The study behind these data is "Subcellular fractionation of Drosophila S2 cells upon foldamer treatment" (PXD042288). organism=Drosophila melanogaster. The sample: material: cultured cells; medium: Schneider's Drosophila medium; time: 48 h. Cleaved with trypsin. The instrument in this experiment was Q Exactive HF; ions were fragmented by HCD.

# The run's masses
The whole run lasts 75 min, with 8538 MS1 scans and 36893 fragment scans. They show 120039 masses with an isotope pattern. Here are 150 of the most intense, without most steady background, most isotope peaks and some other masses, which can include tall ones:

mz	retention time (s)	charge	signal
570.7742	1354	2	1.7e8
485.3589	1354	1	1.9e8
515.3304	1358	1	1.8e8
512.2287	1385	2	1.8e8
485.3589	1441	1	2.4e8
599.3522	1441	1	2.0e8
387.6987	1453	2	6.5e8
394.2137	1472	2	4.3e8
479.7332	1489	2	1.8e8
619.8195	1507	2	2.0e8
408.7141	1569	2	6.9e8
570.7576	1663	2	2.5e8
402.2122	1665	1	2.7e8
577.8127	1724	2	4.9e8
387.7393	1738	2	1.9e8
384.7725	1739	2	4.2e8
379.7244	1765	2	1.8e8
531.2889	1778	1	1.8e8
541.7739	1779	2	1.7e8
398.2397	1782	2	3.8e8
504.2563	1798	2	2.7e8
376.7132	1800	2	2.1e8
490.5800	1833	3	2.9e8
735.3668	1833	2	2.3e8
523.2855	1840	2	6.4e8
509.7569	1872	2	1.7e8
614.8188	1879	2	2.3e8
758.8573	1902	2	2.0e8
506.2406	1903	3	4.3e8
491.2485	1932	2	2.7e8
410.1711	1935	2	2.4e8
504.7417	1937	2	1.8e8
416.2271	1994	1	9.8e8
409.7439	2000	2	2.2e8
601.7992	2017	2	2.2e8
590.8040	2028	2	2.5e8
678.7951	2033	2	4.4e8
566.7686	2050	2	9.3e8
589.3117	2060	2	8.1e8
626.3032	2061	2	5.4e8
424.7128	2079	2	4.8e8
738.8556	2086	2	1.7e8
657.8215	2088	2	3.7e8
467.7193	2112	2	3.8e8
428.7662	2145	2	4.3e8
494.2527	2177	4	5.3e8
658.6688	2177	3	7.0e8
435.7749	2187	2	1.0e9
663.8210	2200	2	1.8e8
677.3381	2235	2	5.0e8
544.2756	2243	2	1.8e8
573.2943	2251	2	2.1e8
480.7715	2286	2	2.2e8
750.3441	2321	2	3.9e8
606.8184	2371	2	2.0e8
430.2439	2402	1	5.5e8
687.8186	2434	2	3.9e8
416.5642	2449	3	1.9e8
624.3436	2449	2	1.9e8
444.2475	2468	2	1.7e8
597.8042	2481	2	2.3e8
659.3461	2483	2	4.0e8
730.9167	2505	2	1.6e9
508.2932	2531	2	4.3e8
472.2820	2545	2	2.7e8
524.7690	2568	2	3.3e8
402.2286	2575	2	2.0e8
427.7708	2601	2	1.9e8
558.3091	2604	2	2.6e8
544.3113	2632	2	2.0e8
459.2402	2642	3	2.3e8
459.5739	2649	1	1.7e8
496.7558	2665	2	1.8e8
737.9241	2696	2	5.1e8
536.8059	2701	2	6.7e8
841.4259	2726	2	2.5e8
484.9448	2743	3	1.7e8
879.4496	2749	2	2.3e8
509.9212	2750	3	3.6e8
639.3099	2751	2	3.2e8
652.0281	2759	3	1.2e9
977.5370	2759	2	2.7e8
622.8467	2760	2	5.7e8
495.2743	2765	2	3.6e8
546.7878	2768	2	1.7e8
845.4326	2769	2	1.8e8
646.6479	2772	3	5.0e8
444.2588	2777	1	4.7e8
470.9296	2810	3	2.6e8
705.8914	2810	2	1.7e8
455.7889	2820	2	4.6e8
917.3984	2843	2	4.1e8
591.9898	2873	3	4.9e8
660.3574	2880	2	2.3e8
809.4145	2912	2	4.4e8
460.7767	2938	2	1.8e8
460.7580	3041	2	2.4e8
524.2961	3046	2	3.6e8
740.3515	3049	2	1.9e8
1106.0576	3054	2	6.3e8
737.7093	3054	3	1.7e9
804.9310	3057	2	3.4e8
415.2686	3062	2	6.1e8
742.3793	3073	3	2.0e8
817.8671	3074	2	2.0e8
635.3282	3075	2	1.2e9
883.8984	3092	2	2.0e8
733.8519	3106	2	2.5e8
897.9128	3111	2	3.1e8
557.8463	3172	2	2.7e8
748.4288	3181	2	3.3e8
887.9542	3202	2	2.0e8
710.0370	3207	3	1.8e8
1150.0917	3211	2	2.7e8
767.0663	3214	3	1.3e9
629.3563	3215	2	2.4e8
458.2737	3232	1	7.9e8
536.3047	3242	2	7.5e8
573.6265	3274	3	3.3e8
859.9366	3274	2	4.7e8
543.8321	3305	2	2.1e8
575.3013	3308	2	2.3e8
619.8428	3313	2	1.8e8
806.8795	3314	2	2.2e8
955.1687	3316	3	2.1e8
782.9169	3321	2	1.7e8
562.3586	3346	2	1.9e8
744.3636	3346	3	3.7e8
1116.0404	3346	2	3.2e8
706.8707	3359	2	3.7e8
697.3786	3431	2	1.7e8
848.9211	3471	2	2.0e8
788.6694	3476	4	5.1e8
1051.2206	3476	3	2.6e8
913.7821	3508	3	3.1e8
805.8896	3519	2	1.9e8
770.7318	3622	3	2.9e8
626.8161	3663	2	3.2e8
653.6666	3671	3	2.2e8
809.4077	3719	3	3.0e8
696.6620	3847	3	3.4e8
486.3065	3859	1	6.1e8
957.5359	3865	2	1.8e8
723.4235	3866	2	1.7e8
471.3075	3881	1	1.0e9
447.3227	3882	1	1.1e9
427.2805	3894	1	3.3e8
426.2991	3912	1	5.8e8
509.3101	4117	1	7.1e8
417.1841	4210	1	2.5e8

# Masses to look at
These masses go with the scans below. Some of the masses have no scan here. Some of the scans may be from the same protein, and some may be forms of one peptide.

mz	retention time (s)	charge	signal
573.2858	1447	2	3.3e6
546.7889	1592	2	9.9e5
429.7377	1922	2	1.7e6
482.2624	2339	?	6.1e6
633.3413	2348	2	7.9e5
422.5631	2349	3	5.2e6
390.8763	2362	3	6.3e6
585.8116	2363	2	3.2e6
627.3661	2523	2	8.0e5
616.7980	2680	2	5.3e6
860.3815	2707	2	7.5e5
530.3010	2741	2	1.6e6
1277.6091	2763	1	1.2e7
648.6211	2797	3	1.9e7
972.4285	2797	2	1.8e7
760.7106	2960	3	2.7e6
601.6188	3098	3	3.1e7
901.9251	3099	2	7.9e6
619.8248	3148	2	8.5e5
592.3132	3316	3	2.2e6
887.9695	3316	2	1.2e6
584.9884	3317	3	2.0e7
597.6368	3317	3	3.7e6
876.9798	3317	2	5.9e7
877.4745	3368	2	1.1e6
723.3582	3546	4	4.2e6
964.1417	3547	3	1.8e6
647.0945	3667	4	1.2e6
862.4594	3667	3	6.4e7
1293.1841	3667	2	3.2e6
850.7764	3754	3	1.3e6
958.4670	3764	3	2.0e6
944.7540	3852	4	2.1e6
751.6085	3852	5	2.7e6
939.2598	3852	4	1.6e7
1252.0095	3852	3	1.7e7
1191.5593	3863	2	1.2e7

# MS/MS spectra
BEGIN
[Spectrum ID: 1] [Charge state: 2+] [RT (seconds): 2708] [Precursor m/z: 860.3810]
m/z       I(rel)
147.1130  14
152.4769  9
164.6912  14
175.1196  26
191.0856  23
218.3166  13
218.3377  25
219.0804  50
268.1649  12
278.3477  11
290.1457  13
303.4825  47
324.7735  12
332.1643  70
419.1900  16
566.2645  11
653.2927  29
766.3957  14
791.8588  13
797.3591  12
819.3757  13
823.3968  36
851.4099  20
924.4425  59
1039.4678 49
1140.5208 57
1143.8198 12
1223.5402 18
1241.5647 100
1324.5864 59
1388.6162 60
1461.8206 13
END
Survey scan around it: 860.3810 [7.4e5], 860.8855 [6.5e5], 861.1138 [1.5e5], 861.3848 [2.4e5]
Annotated peaks:
y1: 175.12
a2: 191.09
b2: 219.08
b3-CH4SO: 268.16
y2: 290.15
b3: 332.16
y3: 419.19
y4: 566.26
y5: 653.29
y7: 823.40
y8: 924.44
y9: 1039.47
y10: 1140.52
y11-H2O: 1223.54
y11: 1241.56
y12: 1388.62
Proposed peptides:
- M[+15.9949]ALM[+15.9949]TTDTGLSFEDR | 0.99
Protein: 2-(3-amino-3-carboxypropyl)histidine synthase subunit 2 (Dph2, Q9VFE9)

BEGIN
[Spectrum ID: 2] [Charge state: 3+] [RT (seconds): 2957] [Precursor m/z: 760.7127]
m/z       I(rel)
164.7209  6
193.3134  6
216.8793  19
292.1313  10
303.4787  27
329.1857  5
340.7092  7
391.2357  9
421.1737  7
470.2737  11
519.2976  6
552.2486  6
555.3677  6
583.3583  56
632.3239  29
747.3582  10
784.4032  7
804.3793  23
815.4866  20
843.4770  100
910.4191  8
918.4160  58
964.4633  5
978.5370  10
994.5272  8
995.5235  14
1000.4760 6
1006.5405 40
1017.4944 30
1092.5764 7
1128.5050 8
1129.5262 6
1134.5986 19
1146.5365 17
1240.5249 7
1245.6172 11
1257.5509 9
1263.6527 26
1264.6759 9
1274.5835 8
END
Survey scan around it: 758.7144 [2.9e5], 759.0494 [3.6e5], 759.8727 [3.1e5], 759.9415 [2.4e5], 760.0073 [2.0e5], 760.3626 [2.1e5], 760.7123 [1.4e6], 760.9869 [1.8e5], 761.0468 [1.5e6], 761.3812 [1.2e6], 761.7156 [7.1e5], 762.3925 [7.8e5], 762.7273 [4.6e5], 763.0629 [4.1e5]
Annotated peaks:
internal YQ: 292.13
b6(2+): 340.71
internal YQE: 421.17
b4: 470.27
internal PYYQ: 552.25
a5: 555.37
b5: 583.36
y6: 632.32
y7: 747.36
y8: 804.38
a7: 815.49
b7: 843.48
y9: 918.42
y10-NH3: 1000.48
b8: 1006.54
y10: 1017.49
y11-H2O: 1128.51
b9: 1134.60
y11: 1146.54
b10-H2O: 1245.62
y12-NH3: 1257.55
b10: 1263.65
y12: 1274.58
Proposed peptides:
- RLAELPYYQEVNGDGADELK | 0.99
Protein: MIP15314p (CG16936-RA, D2NUG2)

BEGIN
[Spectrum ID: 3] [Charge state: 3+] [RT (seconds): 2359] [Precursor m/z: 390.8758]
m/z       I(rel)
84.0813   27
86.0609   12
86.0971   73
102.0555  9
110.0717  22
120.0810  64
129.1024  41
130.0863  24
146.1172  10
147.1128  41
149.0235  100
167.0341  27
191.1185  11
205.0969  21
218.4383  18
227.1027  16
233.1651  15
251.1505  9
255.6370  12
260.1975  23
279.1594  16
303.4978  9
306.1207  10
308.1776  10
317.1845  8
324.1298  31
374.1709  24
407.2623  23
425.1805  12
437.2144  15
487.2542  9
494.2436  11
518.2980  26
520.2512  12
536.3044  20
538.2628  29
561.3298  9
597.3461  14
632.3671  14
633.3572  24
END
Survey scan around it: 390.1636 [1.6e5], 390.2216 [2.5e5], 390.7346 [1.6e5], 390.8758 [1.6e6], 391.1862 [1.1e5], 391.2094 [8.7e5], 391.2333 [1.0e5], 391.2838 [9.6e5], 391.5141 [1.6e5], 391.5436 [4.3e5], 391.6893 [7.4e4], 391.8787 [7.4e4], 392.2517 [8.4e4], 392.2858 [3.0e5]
Annotated peaks:
K-NH3 immonium: 84.08
L/I immonium: 86.10
E immonium: 102.06
H immonium: 110.07
F immonium: 120.08
y1-H2O: 129.10
y1-NH3: 130.09
y1: 147.11
internal PE: 227.10
internal HL: 251.15
y2: 260.20
b3-H2O: 306.12
y5-H2O(2+): 308.18
y5(2+): 317.18
b3: 324.13
internal PEF: 374.17
y3: 407.26
b4: 437.21
internal PEFL: 487.25
y4-H2O: 518.30
b5-H2O: 520.25
y4: 536.30
b5: 538.26
y5: 633.36
Proposed peptides:
- GEHLTPEFLK | 0.99
Protein: MIP15314p (CG16936-RA, D2NUG2)

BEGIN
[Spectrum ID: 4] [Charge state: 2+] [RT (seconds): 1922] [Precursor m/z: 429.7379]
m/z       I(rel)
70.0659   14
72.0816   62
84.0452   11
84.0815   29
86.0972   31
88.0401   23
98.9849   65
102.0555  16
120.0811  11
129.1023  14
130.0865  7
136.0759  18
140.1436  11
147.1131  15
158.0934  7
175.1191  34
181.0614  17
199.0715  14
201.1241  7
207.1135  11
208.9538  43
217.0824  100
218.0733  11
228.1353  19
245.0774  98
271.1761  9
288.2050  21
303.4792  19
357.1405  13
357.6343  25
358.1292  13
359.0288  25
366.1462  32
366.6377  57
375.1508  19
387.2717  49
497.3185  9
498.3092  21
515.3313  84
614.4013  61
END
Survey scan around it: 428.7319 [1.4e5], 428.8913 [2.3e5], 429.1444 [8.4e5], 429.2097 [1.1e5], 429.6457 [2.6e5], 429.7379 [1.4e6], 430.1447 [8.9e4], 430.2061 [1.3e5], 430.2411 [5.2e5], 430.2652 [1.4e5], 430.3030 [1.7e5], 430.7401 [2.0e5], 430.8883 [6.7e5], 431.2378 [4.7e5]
Annotated peaks:
V immonium: 72.08
E-H2O immonium: 84.05
L/I immonium: 86.10
a1: 88.04
E immonium: 102.06
y1-NH3: 158.09
y1: 175.12
a2: 217.08
internal VQ: 228.14
b2: 245.08
y2-NH3: 271.18
y2: 288.21
y3: 387.27
y4-H2O: 497.32
y4-NH3: 498.31
y4: 515.33
y5: 614.40
Proposed peptides:
- DEVQVIR | 0.99
Protein: GEO07453p1 (RpL26, Q9VVU2)

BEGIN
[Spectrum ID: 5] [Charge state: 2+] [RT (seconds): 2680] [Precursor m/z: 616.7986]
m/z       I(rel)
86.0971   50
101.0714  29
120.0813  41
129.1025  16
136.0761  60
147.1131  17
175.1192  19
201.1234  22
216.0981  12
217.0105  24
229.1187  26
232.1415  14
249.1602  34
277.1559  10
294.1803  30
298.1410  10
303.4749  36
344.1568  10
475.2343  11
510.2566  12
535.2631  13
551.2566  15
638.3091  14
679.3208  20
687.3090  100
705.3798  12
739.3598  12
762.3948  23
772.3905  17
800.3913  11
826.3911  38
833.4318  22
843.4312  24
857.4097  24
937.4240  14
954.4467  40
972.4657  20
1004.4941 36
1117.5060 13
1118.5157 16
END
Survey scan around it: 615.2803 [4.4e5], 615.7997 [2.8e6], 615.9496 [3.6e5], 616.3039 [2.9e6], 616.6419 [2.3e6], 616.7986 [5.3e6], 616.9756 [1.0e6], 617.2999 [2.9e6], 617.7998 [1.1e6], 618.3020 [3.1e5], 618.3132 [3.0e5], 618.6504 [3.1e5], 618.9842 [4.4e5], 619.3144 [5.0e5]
Annotated peaks:
F immonium: 120.08
y1-H2O: 129.10
Y immonium: 136.08
y1: 147.11
y2-NH3: 277.16
y2: 294.18
internal PEA: 298.14
y4: 510.26
y9(2+): 535.26
y6: 772.39
y7-NH3: 826.39
y7: 843.43
y8-H2O: 954.45
y8: 972.47
Proposed peptides:
- YPEAYVTDFK | 0.95
Protein: 2-(3-amino-3-carboxypropyl)histidine synthase subunit 2 (Dph2, Q9VFE9)
Likely interfering peptide: SQWHVTFQAGSGTAELK (3+), giving b2 216.10, b5 638.31, y7 705.38, y8 762.39, y9 833.43

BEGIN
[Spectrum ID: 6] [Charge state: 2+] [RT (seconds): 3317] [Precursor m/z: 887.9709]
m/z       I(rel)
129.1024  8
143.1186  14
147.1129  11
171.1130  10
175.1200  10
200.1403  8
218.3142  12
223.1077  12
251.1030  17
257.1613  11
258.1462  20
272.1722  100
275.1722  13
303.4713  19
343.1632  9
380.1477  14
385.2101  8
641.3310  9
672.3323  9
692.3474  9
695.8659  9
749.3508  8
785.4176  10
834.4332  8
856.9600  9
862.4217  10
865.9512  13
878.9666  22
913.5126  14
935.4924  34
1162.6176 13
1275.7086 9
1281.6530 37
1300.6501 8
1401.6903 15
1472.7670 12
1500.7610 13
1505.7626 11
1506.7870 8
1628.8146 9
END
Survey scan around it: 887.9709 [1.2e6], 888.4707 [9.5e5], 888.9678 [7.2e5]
Annotated peaks: none
Proposed peptides: unknown

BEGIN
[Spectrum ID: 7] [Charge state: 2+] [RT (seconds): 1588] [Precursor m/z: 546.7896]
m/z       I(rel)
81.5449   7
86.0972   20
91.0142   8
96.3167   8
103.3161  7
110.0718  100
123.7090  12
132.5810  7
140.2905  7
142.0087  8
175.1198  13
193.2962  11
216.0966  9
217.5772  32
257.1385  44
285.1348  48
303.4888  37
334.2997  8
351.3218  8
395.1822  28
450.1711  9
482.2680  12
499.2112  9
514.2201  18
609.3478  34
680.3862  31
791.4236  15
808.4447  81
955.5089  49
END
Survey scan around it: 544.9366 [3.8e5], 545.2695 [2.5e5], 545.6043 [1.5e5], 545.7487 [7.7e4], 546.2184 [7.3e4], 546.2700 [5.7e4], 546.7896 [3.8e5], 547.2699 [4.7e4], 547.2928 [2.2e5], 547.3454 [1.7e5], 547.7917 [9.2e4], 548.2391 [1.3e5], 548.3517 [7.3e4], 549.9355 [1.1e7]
Annotated peaks:
L/I immonium: 86.10
H immonium: 110.07
y1: 175.12
a2: 257.14
b2: 285.13
b3-H2O: 395.18
y5: 609.35
y6: 680.39
y7-NH3: 791.42
y7: 808.44
y8: 955.51
Proposed peptides:
- HFQAPSHIR | 0.99
Protein: GEO07453p1 (RpL26, Q9VVU2)

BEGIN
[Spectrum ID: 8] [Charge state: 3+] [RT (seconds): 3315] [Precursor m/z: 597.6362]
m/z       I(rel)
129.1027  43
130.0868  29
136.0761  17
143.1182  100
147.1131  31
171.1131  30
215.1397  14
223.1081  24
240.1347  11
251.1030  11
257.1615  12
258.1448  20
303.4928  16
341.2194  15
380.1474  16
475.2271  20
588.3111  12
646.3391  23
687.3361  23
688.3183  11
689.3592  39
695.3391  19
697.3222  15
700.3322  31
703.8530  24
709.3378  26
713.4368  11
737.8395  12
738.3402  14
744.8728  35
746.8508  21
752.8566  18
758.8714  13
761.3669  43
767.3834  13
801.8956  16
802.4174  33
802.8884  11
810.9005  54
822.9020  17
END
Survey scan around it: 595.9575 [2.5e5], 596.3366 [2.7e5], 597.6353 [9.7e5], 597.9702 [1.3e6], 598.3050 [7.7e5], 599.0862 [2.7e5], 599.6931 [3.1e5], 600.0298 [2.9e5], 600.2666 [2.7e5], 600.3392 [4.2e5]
Annotated peaks:
y1-H2O: 129.10
y1-NH3: 130.09
a2: 143.12
y1: 147.11
b2: 171.11
y2-H2O: 257.16
y2-NH3: 258.14
internal LNL: 341.22
y13-NH3(2+): 695.34
y13(2+): 703.85
y14-NH3(2+): 752.86
y14(2+): 761.37
y15-H2O(2+): 801.90
y15(2+): 810.90
Proposed peptides:
- GLVDDLNLPNAGVTVQK, carrying a calcium ion in place of two protons (+37.947 Da) at an undetermined site | 0.40
Protein: Thioredoxin reductase 1, mitochondrial (Trxr1, P91938), if the peptide is right

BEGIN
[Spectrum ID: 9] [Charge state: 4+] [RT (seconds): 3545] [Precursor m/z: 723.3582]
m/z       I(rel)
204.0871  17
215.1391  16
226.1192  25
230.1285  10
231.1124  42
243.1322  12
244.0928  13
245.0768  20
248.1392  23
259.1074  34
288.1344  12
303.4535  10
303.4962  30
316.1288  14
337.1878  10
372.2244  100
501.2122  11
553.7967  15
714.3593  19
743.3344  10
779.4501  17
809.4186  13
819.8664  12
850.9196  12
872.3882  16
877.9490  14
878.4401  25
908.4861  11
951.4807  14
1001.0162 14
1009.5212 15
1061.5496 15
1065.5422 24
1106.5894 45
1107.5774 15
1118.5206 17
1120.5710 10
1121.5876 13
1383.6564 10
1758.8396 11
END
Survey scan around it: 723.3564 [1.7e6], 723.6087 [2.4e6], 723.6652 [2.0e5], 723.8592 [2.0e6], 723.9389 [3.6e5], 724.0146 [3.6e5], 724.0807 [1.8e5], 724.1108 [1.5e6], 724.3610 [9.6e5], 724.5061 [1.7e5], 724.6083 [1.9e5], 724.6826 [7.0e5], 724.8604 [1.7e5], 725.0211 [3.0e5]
Annotated peaks:
internal EI-CO: 215.14
internal PQ: 226.12
internal EI: 243.13
internal GAD: 244.09
internal DE: 245.08
a2: 248.14
b2-NH3: 259.11
b3-NH3: 316.13
y3: 372.22
b5-H2O: 501.21
y9(2+): 553.80
b7-H2O: 743.33
y6: 779.45
y13(2+): 809.42
b14-H2O(2+): 819.87
y14(2+): 877.95
y7: 908.49
y15(2+): 951.48
y16(2+): 1001.02
y17(2+): 1065.54
y9: 1106.59
b10-H2O: 1118.52
Proposed peptides:
- QFGADEIEVFHGYYKPTEFFIPQK | 0.90
Protein: Thioredoxin reductase 1, mitochondrial (Trxr1, P91938)

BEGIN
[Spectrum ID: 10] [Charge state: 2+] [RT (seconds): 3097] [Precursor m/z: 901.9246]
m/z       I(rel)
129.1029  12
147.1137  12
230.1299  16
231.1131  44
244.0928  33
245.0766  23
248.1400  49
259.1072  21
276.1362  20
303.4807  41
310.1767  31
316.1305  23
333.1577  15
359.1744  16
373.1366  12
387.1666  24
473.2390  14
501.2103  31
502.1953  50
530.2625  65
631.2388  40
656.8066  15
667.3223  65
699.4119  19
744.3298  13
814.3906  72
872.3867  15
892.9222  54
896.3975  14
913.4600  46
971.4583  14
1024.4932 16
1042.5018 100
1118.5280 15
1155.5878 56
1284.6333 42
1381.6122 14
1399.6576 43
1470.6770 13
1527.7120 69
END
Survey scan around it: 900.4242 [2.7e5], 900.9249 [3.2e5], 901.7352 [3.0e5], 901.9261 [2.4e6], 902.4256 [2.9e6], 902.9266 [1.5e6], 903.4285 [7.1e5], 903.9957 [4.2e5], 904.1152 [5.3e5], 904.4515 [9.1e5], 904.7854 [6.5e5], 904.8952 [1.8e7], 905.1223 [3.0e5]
Annotated peaks:
y1-H2O: 129.10
y1: 147.11
internal GAD: 244.09
internal DE: 245.08
a2: 248.14
b2-NH3: 259.11
b2: 276.14
y2: 310.18
b3-NH3: 316.13
b3: 333.16
internal GADE: 373.14
b4-NH3: 387.17
y3: 473.24
b5-H2O: 501.21
b5-NH3: 502.20
y4: 530.26
b6-NH3: 631.24
b12-H2O(2+): 656.81
y5: 667.32
b7-NH3: 744.33
y6: 814.39
b8-H2O: 872.39
p-H2O(2+): 892.92
y7: 913.46
b9-H2O: 971.46
y8-H2O: 1024.49
y8: 1042.50
b10-H2O: 1118.53
y9: 1155.59
y10: 1284.63
y11: 1399.66
y13: 1527.71
Proposed peptides:
- QFGADEIEVFHGYYK | 0.99
Protein: Thioredoxin reductase 1, mitochondrial (Trxr1, P91938)

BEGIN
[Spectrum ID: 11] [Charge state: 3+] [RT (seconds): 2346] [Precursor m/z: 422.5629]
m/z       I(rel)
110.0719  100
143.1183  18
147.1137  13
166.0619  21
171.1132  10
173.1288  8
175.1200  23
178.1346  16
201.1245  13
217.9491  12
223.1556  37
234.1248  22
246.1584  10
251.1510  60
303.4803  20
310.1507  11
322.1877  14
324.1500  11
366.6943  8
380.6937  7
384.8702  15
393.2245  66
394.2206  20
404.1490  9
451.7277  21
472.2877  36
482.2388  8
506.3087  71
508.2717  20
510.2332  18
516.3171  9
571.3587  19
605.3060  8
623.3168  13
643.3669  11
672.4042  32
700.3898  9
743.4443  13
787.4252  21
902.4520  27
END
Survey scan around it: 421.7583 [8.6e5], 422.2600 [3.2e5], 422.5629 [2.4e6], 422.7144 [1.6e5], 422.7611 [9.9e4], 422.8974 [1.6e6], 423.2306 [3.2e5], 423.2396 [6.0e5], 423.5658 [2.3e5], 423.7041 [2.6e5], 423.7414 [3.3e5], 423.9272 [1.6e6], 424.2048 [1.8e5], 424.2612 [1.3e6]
Annotated peaks:
H immonium: 110.07
y1: 175.12
a2: 223.16
y2: 246.16
b2: 251.15
y5(2+): 322.19
b7(2+): 380.69
y10(3+): 384.87
y3: 393.22
y7(2+): 394.22
y8(2+): 451.73
y4: 506.31
y9(2+): 508.27
b6-H2O: 605.31
b6: 623.32
y5: 643.37
y6: 700.39
y7: 787.43
y8: 902.45
Proposed peptides:
- LHLDSGHLFAR | 0.99
Protein: MIP15314p (CG16936-RA, D2NUG2)

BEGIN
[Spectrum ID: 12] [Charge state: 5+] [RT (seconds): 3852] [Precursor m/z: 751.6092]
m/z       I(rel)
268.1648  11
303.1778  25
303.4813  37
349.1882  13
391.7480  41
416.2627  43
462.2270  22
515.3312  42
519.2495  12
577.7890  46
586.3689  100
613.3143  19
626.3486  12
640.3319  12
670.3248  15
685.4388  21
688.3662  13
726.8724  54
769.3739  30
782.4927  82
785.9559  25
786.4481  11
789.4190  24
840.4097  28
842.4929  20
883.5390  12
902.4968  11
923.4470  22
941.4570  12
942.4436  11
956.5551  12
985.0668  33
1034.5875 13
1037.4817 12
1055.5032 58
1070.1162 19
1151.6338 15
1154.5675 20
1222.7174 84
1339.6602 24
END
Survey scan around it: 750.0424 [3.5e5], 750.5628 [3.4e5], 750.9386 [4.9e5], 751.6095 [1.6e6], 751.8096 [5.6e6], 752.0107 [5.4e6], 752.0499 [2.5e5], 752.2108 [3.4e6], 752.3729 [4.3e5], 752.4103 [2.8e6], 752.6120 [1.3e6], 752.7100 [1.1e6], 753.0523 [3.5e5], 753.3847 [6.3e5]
Annotated peaks:
internal PVA: 268.16
y3: 303.18
internal YGK: 349.19
y8(2+): 391.75
y4: 416.26
y5: 515.33
y6: 586.37
b6: 640.33
y7: 685.44
b7: 769.37
y8: 782.49
y15(2+): 785.96
b8: 840.41
y16(2+): 842.49
y9: 883.54
b9-H2O: 923.45
b9: 941.46
y18(2+): 956.56
y19(2+): 985.07
y20(2+): 1034.59
b10-H2O: 1037.48
b10: 1055.50
y21(2+): 1070.12
y22(2+): 1151.63
b11: 1154.57
y12: 1222.72
b13: 1339.66
Proposed peptides:
- IPVDSQEATNVANIYAVGDIIYGKPELTPVAVLAGR | 0.95
Protein: Thioredoxin reductase 1, mitochondrial (Trxr1, P91938)

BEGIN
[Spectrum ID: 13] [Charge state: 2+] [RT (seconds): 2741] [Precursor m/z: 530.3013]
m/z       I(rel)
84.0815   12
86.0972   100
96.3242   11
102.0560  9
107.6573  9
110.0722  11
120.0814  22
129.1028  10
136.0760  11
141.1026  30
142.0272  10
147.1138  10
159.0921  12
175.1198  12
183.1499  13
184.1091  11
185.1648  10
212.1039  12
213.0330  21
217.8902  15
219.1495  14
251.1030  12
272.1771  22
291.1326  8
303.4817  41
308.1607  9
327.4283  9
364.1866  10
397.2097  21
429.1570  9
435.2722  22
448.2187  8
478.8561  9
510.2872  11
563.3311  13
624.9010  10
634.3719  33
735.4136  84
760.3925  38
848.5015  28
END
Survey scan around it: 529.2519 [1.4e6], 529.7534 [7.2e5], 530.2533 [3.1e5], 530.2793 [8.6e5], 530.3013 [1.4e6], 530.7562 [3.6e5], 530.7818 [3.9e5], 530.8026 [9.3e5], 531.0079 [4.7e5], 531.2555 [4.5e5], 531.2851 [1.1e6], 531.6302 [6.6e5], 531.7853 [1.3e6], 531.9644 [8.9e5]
Annotated peaks:
L/I immonium: 86.10
F immonium: 120.08
y1: 175.12
a2: 184.11
b2: 212.10
b3-NH3: 308.16
y3: 435.27
internal TAQF: 448.22
y4: 563.33
y5: 634.37
y6: 735.41
y7: 848.50
Proposed peptides:
- NPLTAQFIR | 0.99
Protein: 2-(3-amino-3-carboxypropyl)histidine synthase subunit 2 (Dph2, Q9VFE9)

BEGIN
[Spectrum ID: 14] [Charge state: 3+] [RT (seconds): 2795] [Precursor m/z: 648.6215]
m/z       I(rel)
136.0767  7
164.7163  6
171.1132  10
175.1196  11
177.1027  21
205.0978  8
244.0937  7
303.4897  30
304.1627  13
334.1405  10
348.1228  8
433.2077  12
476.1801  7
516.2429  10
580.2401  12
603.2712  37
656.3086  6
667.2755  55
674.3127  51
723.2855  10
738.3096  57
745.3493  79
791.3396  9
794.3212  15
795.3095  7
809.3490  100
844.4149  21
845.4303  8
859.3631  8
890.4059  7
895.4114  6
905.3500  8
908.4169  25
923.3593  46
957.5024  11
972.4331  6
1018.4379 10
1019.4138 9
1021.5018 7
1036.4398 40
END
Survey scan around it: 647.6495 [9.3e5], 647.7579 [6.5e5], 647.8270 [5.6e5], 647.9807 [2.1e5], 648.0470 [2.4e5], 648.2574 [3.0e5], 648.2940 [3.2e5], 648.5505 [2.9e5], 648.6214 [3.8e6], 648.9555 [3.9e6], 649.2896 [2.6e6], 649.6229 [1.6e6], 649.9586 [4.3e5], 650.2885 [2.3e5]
Annotated peaks:
internal VA: 171.11
y1: 175.12
a2: 177.10
b2: 205.10
internal DQ: 244.09
y2: 304.16
y5(2+): 334.14
internal M[+15.9949]AE: 348.12
y3: 433.21
internal QM[+15.9949]AE: 476.18
y4-CH4SO: 516.24
y4: 580.24
y5-CH4SO: 603.27
y5: 667.28
y6-CH4SO: 674.31
b6: 723.29
y6: 738.31
y7-CH4SO: 745.35
y7-H2O: 791.34
b7: 794.32
y7: 809.35
y8-CH4SO: 844.41
b8-CH4SO: 859.36
y8-H2O: 890.41
b8-H2O: 905.35
y8: 908.42
b8: 923.36
y9-CH4SO: 957.50
p(2+): 972.43
b9-H2O: 1018.44
b9-NH3: 1019.41
y9: 1021.50
b9: 1036.44
Proposed peptides:
- GFDQQM[+15.9949]AELVAASM[+15.9949]EER | 0.99
Protein: Thioredoxin reductase 1, mitochondrial (Trxr1, P91938)

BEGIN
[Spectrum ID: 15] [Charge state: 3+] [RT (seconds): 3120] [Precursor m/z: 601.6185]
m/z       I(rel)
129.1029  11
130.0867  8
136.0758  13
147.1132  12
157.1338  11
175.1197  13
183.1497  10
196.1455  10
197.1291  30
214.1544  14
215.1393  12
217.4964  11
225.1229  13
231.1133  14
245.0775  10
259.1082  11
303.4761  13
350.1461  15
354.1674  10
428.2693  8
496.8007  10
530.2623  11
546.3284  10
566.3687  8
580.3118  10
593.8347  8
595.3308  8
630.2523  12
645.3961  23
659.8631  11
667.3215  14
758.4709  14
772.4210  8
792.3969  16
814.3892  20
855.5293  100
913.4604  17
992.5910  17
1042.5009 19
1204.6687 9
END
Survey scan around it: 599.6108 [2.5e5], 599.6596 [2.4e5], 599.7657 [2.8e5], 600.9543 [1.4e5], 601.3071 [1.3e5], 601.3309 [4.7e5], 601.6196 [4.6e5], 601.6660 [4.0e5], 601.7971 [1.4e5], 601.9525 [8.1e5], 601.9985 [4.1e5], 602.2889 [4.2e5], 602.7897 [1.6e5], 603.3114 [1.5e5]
The same neutral mass as scan 10, in a different charge state and at about the same time. The peaks in common include that scan's y1, y4, y5, y6, y7 and y8.
Annotated peaks:
y1-H2O: 129.10
y1-NH3: 130.09
Y immonium: 136.08
y1: 147.11
b2-NH3: 259.11
y4: 530.26
b6-H2O: 630.25
y5: 667.32
y6: 814.39
y7: 913.46
y8: 1042.50
Proposed peptides:
- QFGADEIEVFHGYYK | 0.90
Protein: Thioredoxin reductase 1, mitochondrial (Trxr1, P91938)

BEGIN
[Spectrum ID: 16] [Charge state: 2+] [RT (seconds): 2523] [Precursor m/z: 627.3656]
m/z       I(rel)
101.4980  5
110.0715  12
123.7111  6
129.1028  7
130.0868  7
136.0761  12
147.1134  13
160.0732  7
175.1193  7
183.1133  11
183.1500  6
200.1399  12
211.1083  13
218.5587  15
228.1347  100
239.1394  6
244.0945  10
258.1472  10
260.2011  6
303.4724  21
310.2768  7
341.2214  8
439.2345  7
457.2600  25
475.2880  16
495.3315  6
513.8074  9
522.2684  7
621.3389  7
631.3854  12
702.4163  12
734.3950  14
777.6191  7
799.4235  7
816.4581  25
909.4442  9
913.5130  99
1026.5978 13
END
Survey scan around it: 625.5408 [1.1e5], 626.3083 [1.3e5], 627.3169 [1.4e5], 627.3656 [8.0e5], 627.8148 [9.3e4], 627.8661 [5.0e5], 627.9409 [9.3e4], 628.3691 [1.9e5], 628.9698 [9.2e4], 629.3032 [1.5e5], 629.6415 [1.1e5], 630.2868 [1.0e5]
Annotated peaks:
y1-H2O: 129.10
y1-NH3: 130.09
y1: 147.11
a2: 200.14
b2-NH3: 211.11
b2: 228.13
y2-NH3: 258.15
b3: 341.22
internal NLPN: 439.23
y9(2+): 457.26
y4: 475.29
y10(2+): 513.81
y6: 631.39
y7: 702.42
y8: 816.46
y9: 913.51
y10: 1026.60
Proposed peptides:
- LNLPNAGVTVQK | 0.99
Protein: Thioredoxin reductase 1, mitochondrial (Trxr1, P91938)

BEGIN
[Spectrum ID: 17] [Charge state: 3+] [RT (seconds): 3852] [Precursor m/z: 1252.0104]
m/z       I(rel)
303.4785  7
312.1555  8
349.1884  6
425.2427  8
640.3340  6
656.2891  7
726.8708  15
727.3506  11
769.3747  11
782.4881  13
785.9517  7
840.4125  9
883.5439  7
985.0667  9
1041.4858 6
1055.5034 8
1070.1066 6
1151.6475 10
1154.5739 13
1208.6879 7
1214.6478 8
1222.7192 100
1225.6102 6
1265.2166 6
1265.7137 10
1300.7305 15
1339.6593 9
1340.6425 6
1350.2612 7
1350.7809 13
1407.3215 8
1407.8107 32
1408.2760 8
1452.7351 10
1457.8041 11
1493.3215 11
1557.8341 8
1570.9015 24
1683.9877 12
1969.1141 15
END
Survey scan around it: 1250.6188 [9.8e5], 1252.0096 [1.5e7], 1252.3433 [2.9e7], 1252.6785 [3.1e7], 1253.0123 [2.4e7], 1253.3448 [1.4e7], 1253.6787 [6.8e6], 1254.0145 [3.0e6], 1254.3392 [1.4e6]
The same neutral mass as scan 12, in a different charge state and at about the same time. Recurring here: that scan's b13, y8, y9, y12, y15(2+), y19(2+), y21(2+) and y22(2+).
Annotated peaks:
internal PVD: 312.16
internal YGK: 349.19
b4: 425.24
b6: 640.33
internal PVDSQE: 656.29
b7: 769.37
y8: 782.49
y15(2+): 785.95
b8: 840.41
y9: 883.54
y19(2+): 985.07
b10: 1055.50
y21(2+): 1070.11
y22(2+): 1151.65
b11: 1154.57
y12: 1222.72
b12: 1225.61
y24(2+): 1265.22
y24(2+)+i: 1265.71
y25(2+): 1300.73
b13: 1339.66
y26(2+): 1350.26
b14: 1452.74
y28(2+): 1457.80
y29(2+): 1493.32
y30(2+): 1557.83
y15: 1570.90
y16: 1683.99
y19: 1969.11
Proposed peptides:
- IPVDSQEATNVANIYAVGDIIYGKPELTPVAVLAGR | 0.90
Protein: Thioredoxin reductase 1, mitochondrial (Trxr1, P91938)

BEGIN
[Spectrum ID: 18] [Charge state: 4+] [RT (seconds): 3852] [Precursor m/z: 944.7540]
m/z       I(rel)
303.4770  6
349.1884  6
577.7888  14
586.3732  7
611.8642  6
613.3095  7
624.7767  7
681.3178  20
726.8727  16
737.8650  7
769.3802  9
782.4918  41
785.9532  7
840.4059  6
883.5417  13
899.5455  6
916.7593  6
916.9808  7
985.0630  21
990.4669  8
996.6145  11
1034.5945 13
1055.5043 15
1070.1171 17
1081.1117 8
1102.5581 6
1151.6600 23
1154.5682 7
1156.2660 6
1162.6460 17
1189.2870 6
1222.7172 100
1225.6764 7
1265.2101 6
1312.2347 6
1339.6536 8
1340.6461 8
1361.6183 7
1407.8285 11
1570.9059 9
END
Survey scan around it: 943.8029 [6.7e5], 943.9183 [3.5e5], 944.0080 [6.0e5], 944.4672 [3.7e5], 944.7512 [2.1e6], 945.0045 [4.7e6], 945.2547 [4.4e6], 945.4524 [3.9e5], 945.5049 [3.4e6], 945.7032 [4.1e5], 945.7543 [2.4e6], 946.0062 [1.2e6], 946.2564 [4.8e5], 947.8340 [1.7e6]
Annotated peaks: none
Proposed peptides: no reliable match

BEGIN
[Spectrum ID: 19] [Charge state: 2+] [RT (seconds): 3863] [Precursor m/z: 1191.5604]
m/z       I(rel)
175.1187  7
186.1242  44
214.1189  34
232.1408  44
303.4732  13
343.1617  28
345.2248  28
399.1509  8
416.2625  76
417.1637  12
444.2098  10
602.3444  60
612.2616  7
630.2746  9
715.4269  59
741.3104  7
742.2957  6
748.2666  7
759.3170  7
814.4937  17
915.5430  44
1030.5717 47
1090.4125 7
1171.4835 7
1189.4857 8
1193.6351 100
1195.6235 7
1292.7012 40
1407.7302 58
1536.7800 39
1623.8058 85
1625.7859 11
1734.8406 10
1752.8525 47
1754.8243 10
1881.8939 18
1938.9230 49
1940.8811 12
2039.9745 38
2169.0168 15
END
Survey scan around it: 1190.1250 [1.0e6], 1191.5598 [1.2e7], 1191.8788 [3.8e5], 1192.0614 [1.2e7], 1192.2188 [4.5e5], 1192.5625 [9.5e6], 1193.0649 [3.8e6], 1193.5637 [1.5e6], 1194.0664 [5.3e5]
Annotated peaks: none
Proposed peptides: no reliable match

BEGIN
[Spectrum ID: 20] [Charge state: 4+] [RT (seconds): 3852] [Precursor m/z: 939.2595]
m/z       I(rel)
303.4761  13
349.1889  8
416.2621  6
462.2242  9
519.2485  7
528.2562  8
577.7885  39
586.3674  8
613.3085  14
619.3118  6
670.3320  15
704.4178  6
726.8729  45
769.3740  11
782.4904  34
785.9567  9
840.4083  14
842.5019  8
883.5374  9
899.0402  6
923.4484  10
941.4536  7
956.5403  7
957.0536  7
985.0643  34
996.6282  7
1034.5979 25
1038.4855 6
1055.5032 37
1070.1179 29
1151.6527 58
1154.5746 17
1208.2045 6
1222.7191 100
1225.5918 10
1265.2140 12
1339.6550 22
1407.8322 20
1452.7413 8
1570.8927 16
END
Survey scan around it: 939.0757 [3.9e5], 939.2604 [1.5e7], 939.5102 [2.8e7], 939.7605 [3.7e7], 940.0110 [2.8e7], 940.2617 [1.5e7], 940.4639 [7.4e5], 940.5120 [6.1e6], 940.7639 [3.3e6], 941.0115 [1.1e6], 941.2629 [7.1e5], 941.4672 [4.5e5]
The same neutral mass as scan 17, at another charge and at about the same time. The peaks in common include that scan's y9, y12, y15, y15(2+), y19(2+), y21(2+), y22(2+) and y24(2+).
Annotated peaks:
internal YGK: 349.19
y4: 416.26
y6: 586.37
y14(2+): 704.42
b7: 769.37
y8: 782.49
y15(2+): 785.96
b8: 840.41
y16(2+): 842.50
y9: 883.54
y17(2+): 899.04
b9-H2O: 923.45
b9: 941.45
y18(2+): 956.54
y19(2+): 985.06
y10: 996.63
y20(2+): 1034.60
b10-NH3: 1038.49
b10: 1055.50
y21(2+): 1070.12
y22(2+): 1151.65
b11: 1154.57
y23(2+): 1208.20
y12: 1222.72
b12: 1225.59
y24(2+): 1265.21
b13: 1339.66
y14: 1407.83
b14: 1452.74
y15: 1570.89
Proposed peptides:
- IPVDSQEATNVANIYAVGDIIYGKPELTPVAVLAGR | 0.65
- PIVDSQEATNVANIYAVGDIIYGKPELTPVAVLAGR | 0.35
These differ by one swap of neighbours.
Protein: Thioredoxin reductase 1, mitochondrial (Trxr1, P91938), if the peptide is right

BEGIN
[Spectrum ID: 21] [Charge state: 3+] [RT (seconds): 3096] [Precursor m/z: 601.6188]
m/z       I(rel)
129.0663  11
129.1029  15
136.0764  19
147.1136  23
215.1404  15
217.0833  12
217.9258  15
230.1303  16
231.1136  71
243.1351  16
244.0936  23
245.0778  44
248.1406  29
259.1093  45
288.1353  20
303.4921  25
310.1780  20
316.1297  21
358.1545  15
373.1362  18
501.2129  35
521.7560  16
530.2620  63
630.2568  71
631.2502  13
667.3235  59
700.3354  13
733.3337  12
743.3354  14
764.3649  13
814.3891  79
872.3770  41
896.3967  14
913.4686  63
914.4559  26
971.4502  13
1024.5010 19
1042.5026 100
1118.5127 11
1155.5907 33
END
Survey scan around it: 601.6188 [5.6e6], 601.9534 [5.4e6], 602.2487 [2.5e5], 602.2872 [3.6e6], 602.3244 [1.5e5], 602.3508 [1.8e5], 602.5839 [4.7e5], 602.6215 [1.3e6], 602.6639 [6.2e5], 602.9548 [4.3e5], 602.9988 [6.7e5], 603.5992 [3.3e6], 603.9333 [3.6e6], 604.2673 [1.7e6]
Same neutral mass as scan 10, in a different charge state and at about the same time. Shared peaks include that scan's y1, y2, y4, y5, y6, y7, y8 and y9.
Annotated peaks:
internal GA: 129.07
y1-H2O: 129.10
Y immonium: 136.08
y1: 147.11
internal EI-CO: 215.14
internal DE-CO: 217.08
internal EI: 243.14
internal GAD: 244.09
internal DE: 245.08
a2: 248.14
b2-NH3: 259.11
y2: 310.18
b3-NH3: 316.13
internal HGY: 358.15
internal GADE: 373.14
b5-H2O: 501.21
y8(2+): 521.76
y4: 530.26
b6-H2O: 630.26
y5: 667.32
y11(2+): 700.34
b7-H2O: 743.34
y13(2+): 764.36
y6: 814.39
b8-H2O: 872.38
y7: 913.47
b9-H2O: 971.45
y8-H2O: 1024.50
y8: 1042.50
b10-H2O: 1118.51
y9: 1155.59
Proposed peptides:
- QFGADEIEVFHGYYK | 0.99
Protein: Thioredoxin reductase 1, mitochondrial (Trxr1, P91938)

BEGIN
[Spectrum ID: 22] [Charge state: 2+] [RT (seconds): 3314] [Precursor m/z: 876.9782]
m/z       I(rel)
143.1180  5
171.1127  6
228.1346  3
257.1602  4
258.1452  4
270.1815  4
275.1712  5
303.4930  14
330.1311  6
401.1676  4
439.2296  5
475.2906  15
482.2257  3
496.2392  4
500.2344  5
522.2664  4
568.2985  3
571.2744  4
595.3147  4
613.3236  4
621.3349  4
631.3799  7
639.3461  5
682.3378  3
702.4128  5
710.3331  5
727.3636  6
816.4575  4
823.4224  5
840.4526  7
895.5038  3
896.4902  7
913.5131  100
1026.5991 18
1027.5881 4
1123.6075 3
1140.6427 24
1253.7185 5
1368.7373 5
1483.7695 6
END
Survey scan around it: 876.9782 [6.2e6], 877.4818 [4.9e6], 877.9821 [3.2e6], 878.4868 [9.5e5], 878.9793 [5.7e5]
Compared with scan 16, the neutral mass is about 499.23 Da heavier. The peaks in common include that scan's y4, y6, y7, y8, y9 and y10. Moved by the same mass: that scan's b2 to 727.36 (b7 here), b3 to 840.45 (b8 here).
Annotated peaks:
a2: 143.12
b2: 171.11
internal LN: 228.13
y2-H2O: 257.16
y2-NH3: 258.15
b3: 270.18
y2: 275.17
internal VDD: 330.13
internal NLPN: 439.23
y4: 475.29
b5-H2O: 482.23
b5: 500.23
b6-H2O: 595.31
b6: 613.32
y6: 631.38
y7: 702.41
b7-NH3: 710.33
b7: 727.36
y8: 816.46
b8-NH3: 823.42
b8: 840.45
y9-H2O: 895.50
y9-NH3: 896.49
y9: 913.51
y10: 1026.60
y11-NH3: 1123.61
y11: 1140.64
y12: 1253.72
y13: 1368.74
y14: 1483.77
Proposed peptides:
- GLVDDLNLPNAGVTVQK | 0.99
Protein: Thioredoxin reductase 1, mitochondrial (Trxr1, P91938)

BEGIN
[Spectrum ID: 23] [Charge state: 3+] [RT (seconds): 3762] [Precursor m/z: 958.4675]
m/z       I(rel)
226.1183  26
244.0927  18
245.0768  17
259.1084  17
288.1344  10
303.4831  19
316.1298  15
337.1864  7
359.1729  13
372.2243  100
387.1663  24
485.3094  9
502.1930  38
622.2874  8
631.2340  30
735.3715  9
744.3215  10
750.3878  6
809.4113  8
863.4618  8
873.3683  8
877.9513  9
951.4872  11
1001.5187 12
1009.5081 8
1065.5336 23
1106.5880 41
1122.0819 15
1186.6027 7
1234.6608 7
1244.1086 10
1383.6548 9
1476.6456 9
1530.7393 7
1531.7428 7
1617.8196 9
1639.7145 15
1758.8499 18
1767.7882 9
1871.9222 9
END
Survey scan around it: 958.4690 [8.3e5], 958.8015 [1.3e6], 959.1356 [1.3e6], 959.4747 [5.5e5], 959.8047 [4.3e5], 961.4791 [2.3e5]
Relative to scan 9, the neutral mass is about 17.02 Da lighter. The peaks in common include that scan's y3, y9, y13(2+), y14(2+), y15(2+) and y17(2+).
Annotated peaks:
internal PQ: 226.12
internal GAD: 244.09
internal DE: 245.08
b2: 259.11
a3: 288.13
b3: 316.13
a4: 359.17
y3: 372.22
b4: 387.17
y4: 485.31
b5: 502.19
internal PTEFF: 622.29
b6: 631.23
internal PTEFFI: 735.37
b7: 744.32
y13(2+): 809.41
b8: 873.37
y14(2+): 877.95
y15(2+): 951.49
y17(2+): 1065.53
y9: 1106.59
y18(2+): 1122.08
y19(2+): 1186.60
y20(2+): 1244.11
b13: 1476.65
y13: 1617.82
b14: 1639.71
b15: 1767.79
Proposed peptides:
- [-17.0265]-QFGADEIEVFHGYYKPTEFFIPQK | 0.99
Protein: Thioredoxin reductase 1, mitochondrial (Trxr1, P91938)

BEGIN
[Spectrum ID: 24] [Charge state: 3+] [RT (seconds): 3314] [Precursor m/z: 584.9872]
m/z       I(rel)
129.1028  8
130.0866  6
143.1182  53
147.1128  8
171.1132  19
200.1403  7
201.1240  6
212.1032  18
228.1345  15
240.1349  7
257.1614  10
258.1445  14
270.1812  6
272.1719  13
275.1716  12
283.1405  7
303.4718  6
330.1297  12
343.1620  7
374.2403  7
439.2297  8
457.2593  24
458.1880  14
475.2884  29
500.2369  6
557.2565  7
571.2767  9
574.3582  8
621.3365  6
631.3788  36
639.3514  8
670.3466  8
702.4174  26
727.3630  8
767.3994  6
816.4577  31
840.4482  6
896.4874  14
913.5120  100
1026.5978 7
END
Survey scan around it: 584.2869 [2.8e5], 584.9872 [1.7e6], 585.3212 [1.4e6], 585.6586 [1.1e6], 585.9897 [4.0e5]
Same neutral mass as scan 22, at another charge and at about the same time. Shared peaks include that scan's b8, y2, y4, y6, y7, y8, y9 and y10.
Annotated peaks:
y1-H2O: 129.10
y1-NH3: 130.09
a2: 143.12
y1: 147.11
b2: 171.11
internal LN-CO: 200.14
internal VT: 201.12
internal PN: 212.10
internal LN: 228.13
y2-H2O: 257.16
y2-NH3: 258.14
b3: 270.18
y2: 275.17
internal PNA: 283.14
internal VDD: 330.13
internal DLN: 343.16
y3: 374.24
internal NLPN: 439.23
y9(2+): 457.26
internal DDLN: 458.19
y4: 475.29
b5: 500.24
y5: 574.36
y6: 631.38
y7: 702.42
b7: 727.36
y8: 816.46
b8: 840.45
y9-NH3: 896.49
y9: 913.51
y10: 1026.60
Proposed peptides:
- GLVDDLNLPNAGVTVQK | 0.99
Protein: Thioredoxin reductase 1, mitochondrial (Trxr1, P91938)

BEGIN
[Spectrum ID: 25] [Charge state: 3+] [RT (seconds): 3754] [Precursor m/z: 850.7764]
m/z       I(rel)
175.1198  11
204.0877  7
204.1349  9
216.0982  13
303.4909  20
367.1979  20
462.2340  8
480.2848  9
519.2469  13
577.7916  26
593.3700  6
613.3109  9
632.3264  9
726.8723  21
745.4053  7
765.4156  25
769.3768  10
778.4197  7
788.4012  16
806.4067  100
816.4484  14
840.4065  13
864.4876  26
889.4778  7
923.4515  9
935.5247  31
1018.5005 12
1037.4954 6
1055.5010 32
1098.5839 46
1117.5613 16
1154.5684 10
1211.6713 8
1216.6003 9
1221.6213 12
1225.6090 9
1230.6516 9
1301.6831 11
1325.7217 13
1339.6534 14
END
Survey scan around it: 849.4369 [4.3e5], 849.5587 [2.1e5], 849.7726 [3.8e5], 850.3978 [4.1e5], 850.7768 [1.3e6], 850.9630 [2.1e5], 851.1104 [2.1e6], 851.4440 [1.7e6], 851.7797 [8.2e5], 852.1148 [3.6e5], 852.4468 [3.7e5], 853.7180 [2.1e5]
Relative to scan 17, the neutral mass is about 1203.70 Da lighter. Shared peaks include scan 17's b7, b8, b10, b11, b12 and b13. Moved by the same mass: scan 17's y15 to 367.20 (y3 here), y16 to 480.28 (y4 here), y19 to 765.42 (y7 here).
Annotated peaks:
y2: 204.13
internal SQ: 216.10
y3: 367.20
internal ANIY: 462.23
y4: 480.28
y5: 593.37
y7: 765.42
b7: 769.38
b8: 840.41
y8: 864.49
b9-H2O: 923.45
y9: 935.52
b10-H2O: 1037.50
b10: 1055.50
y10: 1098.58
b11: 1154.57
y11: 1211.67
b12: 1225.61
y12: 1325.72
b13: 1339.65
Proposed peptides:
- IPVDSQEATNVANIYAVGDIIYGK | 0.98
Protein: Thioredoxin reductase 1, mitochondrial (Trxr1, P91938)

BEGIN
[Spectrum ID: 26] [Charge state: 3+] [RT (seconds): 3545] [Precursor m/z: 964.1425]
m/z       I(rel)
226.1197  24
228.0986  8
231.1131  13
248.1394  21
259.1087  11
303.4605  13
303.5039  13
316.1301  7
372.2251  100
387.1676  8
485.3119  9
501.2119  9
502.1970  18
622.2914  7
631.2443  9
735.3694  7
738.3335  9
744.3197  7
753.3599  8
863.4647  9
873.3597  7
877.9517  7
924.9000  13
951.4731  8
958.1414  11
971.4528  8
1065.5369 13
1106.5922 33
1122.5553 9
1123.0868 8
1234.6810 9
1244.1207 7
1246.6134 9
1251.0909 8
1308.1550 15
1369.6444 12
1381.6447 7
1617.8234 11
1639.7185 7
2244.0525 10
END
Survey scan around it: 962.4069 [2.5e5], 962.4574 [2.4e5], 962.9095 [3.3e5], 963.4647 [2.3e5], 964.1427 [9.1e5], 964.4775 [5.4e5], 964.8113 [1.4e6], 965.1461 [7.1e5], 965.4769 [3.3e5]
Same neutral mass as scan 9, in a different charge state and at about the same time. Shared peaks include scan 9's y3, y9, y14(2+), y15(2+) and y17(2+).
Annotated peaks:
internal PQ: 226.12
a2: 248.14
b2-NH3: 259.11
b3-NH3: 316.13
y3: 372.23
b4-NH3: 387.17
y4: 485.31
b5-H2O: 501.21
b5-NH3: 502.20
internal PTEFF: 622.29
b6-NH3: 631.24
internal PTEFFI: 735.37
b13-H2O(2+): 738.33
b7-NH3: 744.32
b8-NH3: 873.36
y14(2+): 877.95
y15(2+): 951.47
p-H2O(3+): 958.14
b9-H2O: 971.45
y17(2+): 1065.54
y9: 1106.59
y10: 1234.68
y20(2+): 1244.12
b21-H2O(2+): 1251.09
y22(2+): 1308.16
y13: 1617.82
b14-NH3: 1639.72
Proposed peptides:
- QFGADEIEVFHGYYKPTEFFIPQK | 0.90
Protein: Thioredoxin reductase 1, mitochondrial (Trxr1, P91938)

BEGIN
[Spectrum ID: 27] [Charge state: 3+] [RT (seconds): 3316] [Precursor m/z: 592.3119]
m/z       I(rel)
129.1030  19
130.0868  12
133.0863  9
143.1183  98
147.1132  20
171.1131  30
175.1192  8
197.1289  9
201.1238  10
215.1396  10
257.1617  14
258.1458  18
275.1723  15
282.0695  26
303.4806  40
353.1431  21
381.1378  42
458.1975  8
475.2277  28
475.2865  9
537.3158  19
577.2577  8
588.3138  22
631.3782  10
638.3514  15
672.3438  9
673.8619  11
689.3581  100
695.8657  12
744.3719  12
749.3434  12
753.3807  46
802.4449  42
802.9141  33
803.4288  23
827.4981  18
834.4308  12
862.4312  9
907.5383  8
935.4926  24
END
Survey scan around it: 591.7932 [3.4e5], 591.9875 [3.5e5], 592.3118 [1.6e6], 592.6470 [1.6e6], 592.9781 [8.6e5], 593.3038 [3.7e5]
Relative to scan 22, the neutral mass is about 21.97 Da heavier. Shared peaks include that scan's b2, y2, y4 and y6. Shifted by that mass: that scan's b7 to 749.34, b8 to 862.43.
Annotated peaks:
y1-H2O: 129.10
y1-NH3: 130.09
a2: 143.12
y1: 147.11
b2: 171.11
y2-H2O: 257.16
y2-NH3: 258.15
y2: 275.17
y4: 475.29
y6: 631.38
y13(2+): 695.87
y14-H2O(2+): 744.37
b7: 749.34
y14(2+): 753.38
y15(2+): 802.91
a8: 834.43
b8: 862.43
Proposed peptides:
- GLVDDLNLPNAGVTVQK and a sodium ion in place of a proton (+21.982 Da), position not fixed by the fragments | 0.90
Protein: Thioredoxin reductase 1, mitochondrial (Trxr1, P91938)

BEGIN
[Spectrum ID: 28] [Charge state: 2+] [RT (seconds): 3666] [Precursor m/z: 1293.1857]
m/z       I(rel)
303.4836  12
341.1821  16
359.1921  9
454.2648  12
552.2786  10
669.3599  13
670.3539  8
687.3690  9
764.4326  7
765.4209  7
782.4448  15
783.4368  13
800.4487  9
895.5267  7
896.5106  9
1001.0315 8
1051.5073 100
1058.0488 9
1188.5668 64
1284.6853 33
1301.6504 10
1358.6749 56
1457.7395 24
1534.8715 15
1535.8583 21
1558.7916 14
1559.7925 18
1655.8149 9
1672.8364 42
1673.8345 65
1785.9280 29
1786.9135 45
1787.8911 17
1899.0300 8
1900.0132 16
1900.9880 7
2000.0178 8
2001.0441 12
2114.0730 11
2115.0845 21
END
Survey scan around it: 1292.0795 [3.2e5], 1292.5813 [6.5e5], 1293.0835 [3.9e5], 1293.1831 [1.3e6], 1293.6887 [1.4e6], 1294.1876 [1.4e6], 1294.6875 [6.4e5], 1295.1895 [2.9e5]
Annotated peaks:
b4-H2O: 341.18
b4: 359.19
b5-H2O: 454.26
y4: 552.28
b7-H2O: 669.36
b7: 687.37
b8-H2O: 782.44
b8-NH3: 783.44
b8: 800.45
b9-H2O: 895.53
b9-NH3: 896.51
y9: 1051.51
y10: 1188.57
p-NH3(2+): 1284.69
y11: 1301.65
y12: 1358.67
y13: 1457.74
b15: 1534.87
y14: 1558.79
y14+i: 1559.79
y15-NH3: 1655.81
y15: 1672.84
y15+i: 1673.83
y16: 1785.93
y19: 2114.07
y19+i: 2115.08
Proposed peptides:
- SGLTINTLINTVGIHPTTAEEFTR | 0.99
Protein: Thioredoxin reductase 1, mitochondrial (Trxr1, P91938)

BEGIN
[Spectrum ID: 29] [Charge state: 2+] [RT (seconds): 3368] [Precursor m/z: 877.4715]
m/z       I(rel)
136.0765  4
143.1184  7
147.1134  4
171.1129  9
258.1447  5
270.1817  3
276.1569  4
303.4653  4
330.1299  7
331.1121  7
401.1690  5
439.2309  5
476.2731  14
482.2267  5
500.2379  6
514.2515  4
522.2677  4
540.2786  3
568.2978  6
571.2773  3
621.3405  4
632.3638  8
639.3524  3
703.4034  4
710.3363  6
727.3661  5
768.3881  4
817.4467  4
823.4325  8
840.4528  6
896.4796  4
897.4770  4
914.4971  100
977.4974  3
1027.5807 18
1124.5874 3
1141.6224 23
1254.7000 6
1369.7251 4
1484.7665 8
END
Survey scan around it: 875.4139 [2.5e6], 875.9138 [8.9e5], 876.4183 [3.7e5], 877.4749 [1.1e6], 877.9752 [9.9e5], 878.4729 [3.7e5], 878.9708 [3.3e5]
Relative to scan 22, the neutral mass is about 0.99 Da heavier. Shared peaks include that scan's b2, b3, b5, b7 and b8. Shifted by that mass: scan 22's y2 to 276.16, y4 to 476.27, y6 to 632.36, y7 to 703.40, y8 to 817.45.
Annotated peaks:
a2: 143.12
y1: 147.11
b2: 171.11
y2-H2O: 258.14
b3: 270.18
y2: 276.16
internal VDD: 330.13
internal NLPN: 439.23
y4: 476.27
b5-H2O: 482.23
b5: 500.24
internal PNAGVT: 540.28
y6: 632.36
y7: 703.40
b7-NH3: 710.34
b7: 727.37
y8: 817.45
b8-NH3: 823.43
b8: 840.45
y9-H2O: 896.48
y9-NH3: 897.48
y9: 914.50
y10: 1027.58
y11-NH3: 1124.59
y11: 1141.62
y12: 1254.70
y13: 1369.73
y14: 1484.77
Proposed peptides:
- GLVDDLNLPNAGVTVQ[+0.9840]K | 0.99
Protein: Thioredoxin reductase 1, mitochondrial (Trxr1, P91938)

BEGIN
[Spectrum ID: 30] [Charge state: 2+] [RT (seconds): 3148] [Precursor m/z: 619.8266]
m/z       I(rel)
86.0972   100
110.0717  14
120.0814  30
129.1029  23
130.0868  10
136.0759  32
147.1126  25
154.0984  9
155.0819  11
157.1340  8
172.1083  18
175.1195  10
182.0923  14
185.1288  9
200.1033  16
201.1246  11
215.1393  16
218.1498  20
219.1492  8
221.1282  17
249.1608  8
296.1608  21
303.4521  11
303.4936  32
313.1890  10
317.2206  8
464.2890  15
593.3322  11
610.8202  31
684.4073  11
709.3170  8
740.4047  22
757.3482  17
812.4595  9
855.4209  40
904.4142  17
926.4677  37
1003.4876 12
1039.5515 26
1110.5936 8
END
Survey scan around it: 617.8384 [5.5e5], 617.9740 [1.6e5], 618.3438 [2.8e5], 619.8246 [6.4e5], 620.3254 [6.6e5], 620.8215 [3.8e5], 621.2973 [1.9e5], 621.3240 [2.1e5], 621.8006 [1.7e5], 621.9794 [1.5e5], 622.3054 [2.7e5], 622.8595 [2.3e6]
Annotated peaks: none
Proposed peptides: none found

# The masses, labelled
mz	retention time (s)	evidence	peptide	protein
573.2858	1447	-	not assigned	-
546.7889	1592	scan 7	HFQAPSHIR	RpL26
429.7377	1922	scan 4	DEVQVIR	RpL26
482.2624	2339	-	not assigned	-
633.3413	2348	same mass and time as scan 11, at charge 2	LHLDSGHLFAR	MIP15314p (D2NUG2)
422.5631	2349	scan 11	LHLDSGHLFAR	MIP15314p (D2NUG2)
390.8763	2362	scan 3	GEHLTPEFLK	MIP15314p (D2NUG2)
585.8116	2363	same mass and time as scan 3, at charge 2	GEHLTPEFLK	MIP15314p (D2NUG2)
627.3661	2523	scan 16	LNLPNAGVTVQK	Trxr1
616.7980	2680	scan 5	YPEAYVTDFK	Dph2
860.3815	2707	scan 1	M[+15.9949]ALM[+15.9949]TTDTGLSFEDR	Dph2
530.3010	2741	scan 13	NPLTAQFIR	Dph2
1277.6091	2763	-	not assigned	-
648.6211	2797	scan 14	GFDQQM[+15.9949]AELVAASM[+15.9949]EER	Trxr1
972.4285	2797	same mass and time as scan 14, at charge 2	GFDQQM[+15.9949]AELVAASM[+15.9949]EER	Trxr1
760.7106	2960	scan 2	RLAELPYYQEVNGDGADELK	MIP15314p (D2NUG2)
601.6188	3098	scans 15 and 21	QFGADEIEVFHGYYK	Trxr1
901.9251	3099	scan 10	QFGADEIEVFHGYYK	Trxr1
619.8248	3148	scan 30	not assigned	-
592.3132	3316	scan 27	GLVDDLNLPNAGVTVQK and a sodium ion in place of a proton (+21.982 Da), position not fixed by the fragments	Trxr1
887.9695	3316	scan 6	not assigned	-
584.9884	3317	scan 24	GLVDDLNLPNAGVTVQK	Trxr1
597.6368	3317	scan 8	GLVDDLNLPNAGVTVQK with a calcium ion in place of two protons (+37.947 Da) (unlocalised) (only a guess)	Trxr1, if the peptide is right
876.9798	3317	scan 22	GLVDDLNLPNAGVTVQK	Trxr1
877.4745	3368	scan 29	GLVDDLNLPNAGVTVQ[+0.9840]K	Trxr1
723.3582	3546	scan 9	QFGADEIEVFHGYYKPTEFFIPQK	Trxr1
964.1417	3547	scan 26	QFGADEIEVFHGYYKPTEFFIPQK	Trxr1
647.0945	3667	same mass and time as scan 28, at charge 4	SGLTINTLINTVGIHPTTAEEFTR	Trxr1
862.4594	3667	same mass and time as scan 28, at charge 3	SGLTINTLINTVGIHPTTAEEFTR	Trxr1
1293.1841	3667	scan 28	SGLTINTLINTVGIHPTTAEEFTR	Trxr1
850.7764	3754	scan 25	IPVDSQEATNVANIYAVGDIIYGK	Trxr1
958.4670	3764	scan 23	[-17.0265]-QFGADEIEVFHGYYKPTEFFIPQK	Trxr1
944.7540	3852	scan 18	not assigned	-
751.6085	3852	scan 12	IPVDSQEATNVANIYAVGDIIYGKPELTPVAVLAGR	Trxr1
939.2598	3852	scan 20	IPVDSQEATNVANIYAVGDIIYGKPELTPVAVLAGR (uncertain)	Trxr1, if the peptide is right
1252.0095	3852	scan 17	IPVDSQEATNVANIYAVGDIIYGKPELTPVAVLAGR	Trxr1
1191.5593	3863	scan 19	not assigned	-

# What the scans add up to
- Scans 1, 5 and 13: 3 peptides of 2-(3-amino-3-carboxypropyl)histidine synthase subunit 2 (Dph2, Q9VFE9). These scans cover residues 248-256, 361-370 and 424-438 of its 469 residues.
- Scans 2, 3 and 11: 3 peptides of MIP15314p (CG16936-RA, D2NUG2). These scans cover residues 56-65, 118-128 and 208-227 of its 240 residues.
- Scans 4 and 7: 2 peptides of GEO07453p1 (RpL26, Q9VVU2). These scans cover residues 18-26 and 53-59 of its 149 residues.
- Scans 9, 10, 12, 14, 15, 16, 17, 21, 22, 23, 24, 25, 26, 27, 28 and 29: 8 peptides of Thioredoxin reductase 1, mitochondrial (Trxr1, P91938). These scans cover residues 329-345, 394-410, 413-448, 490-513 and 555-578 of its 596 residues. Scans 8 and 20 may belong here too.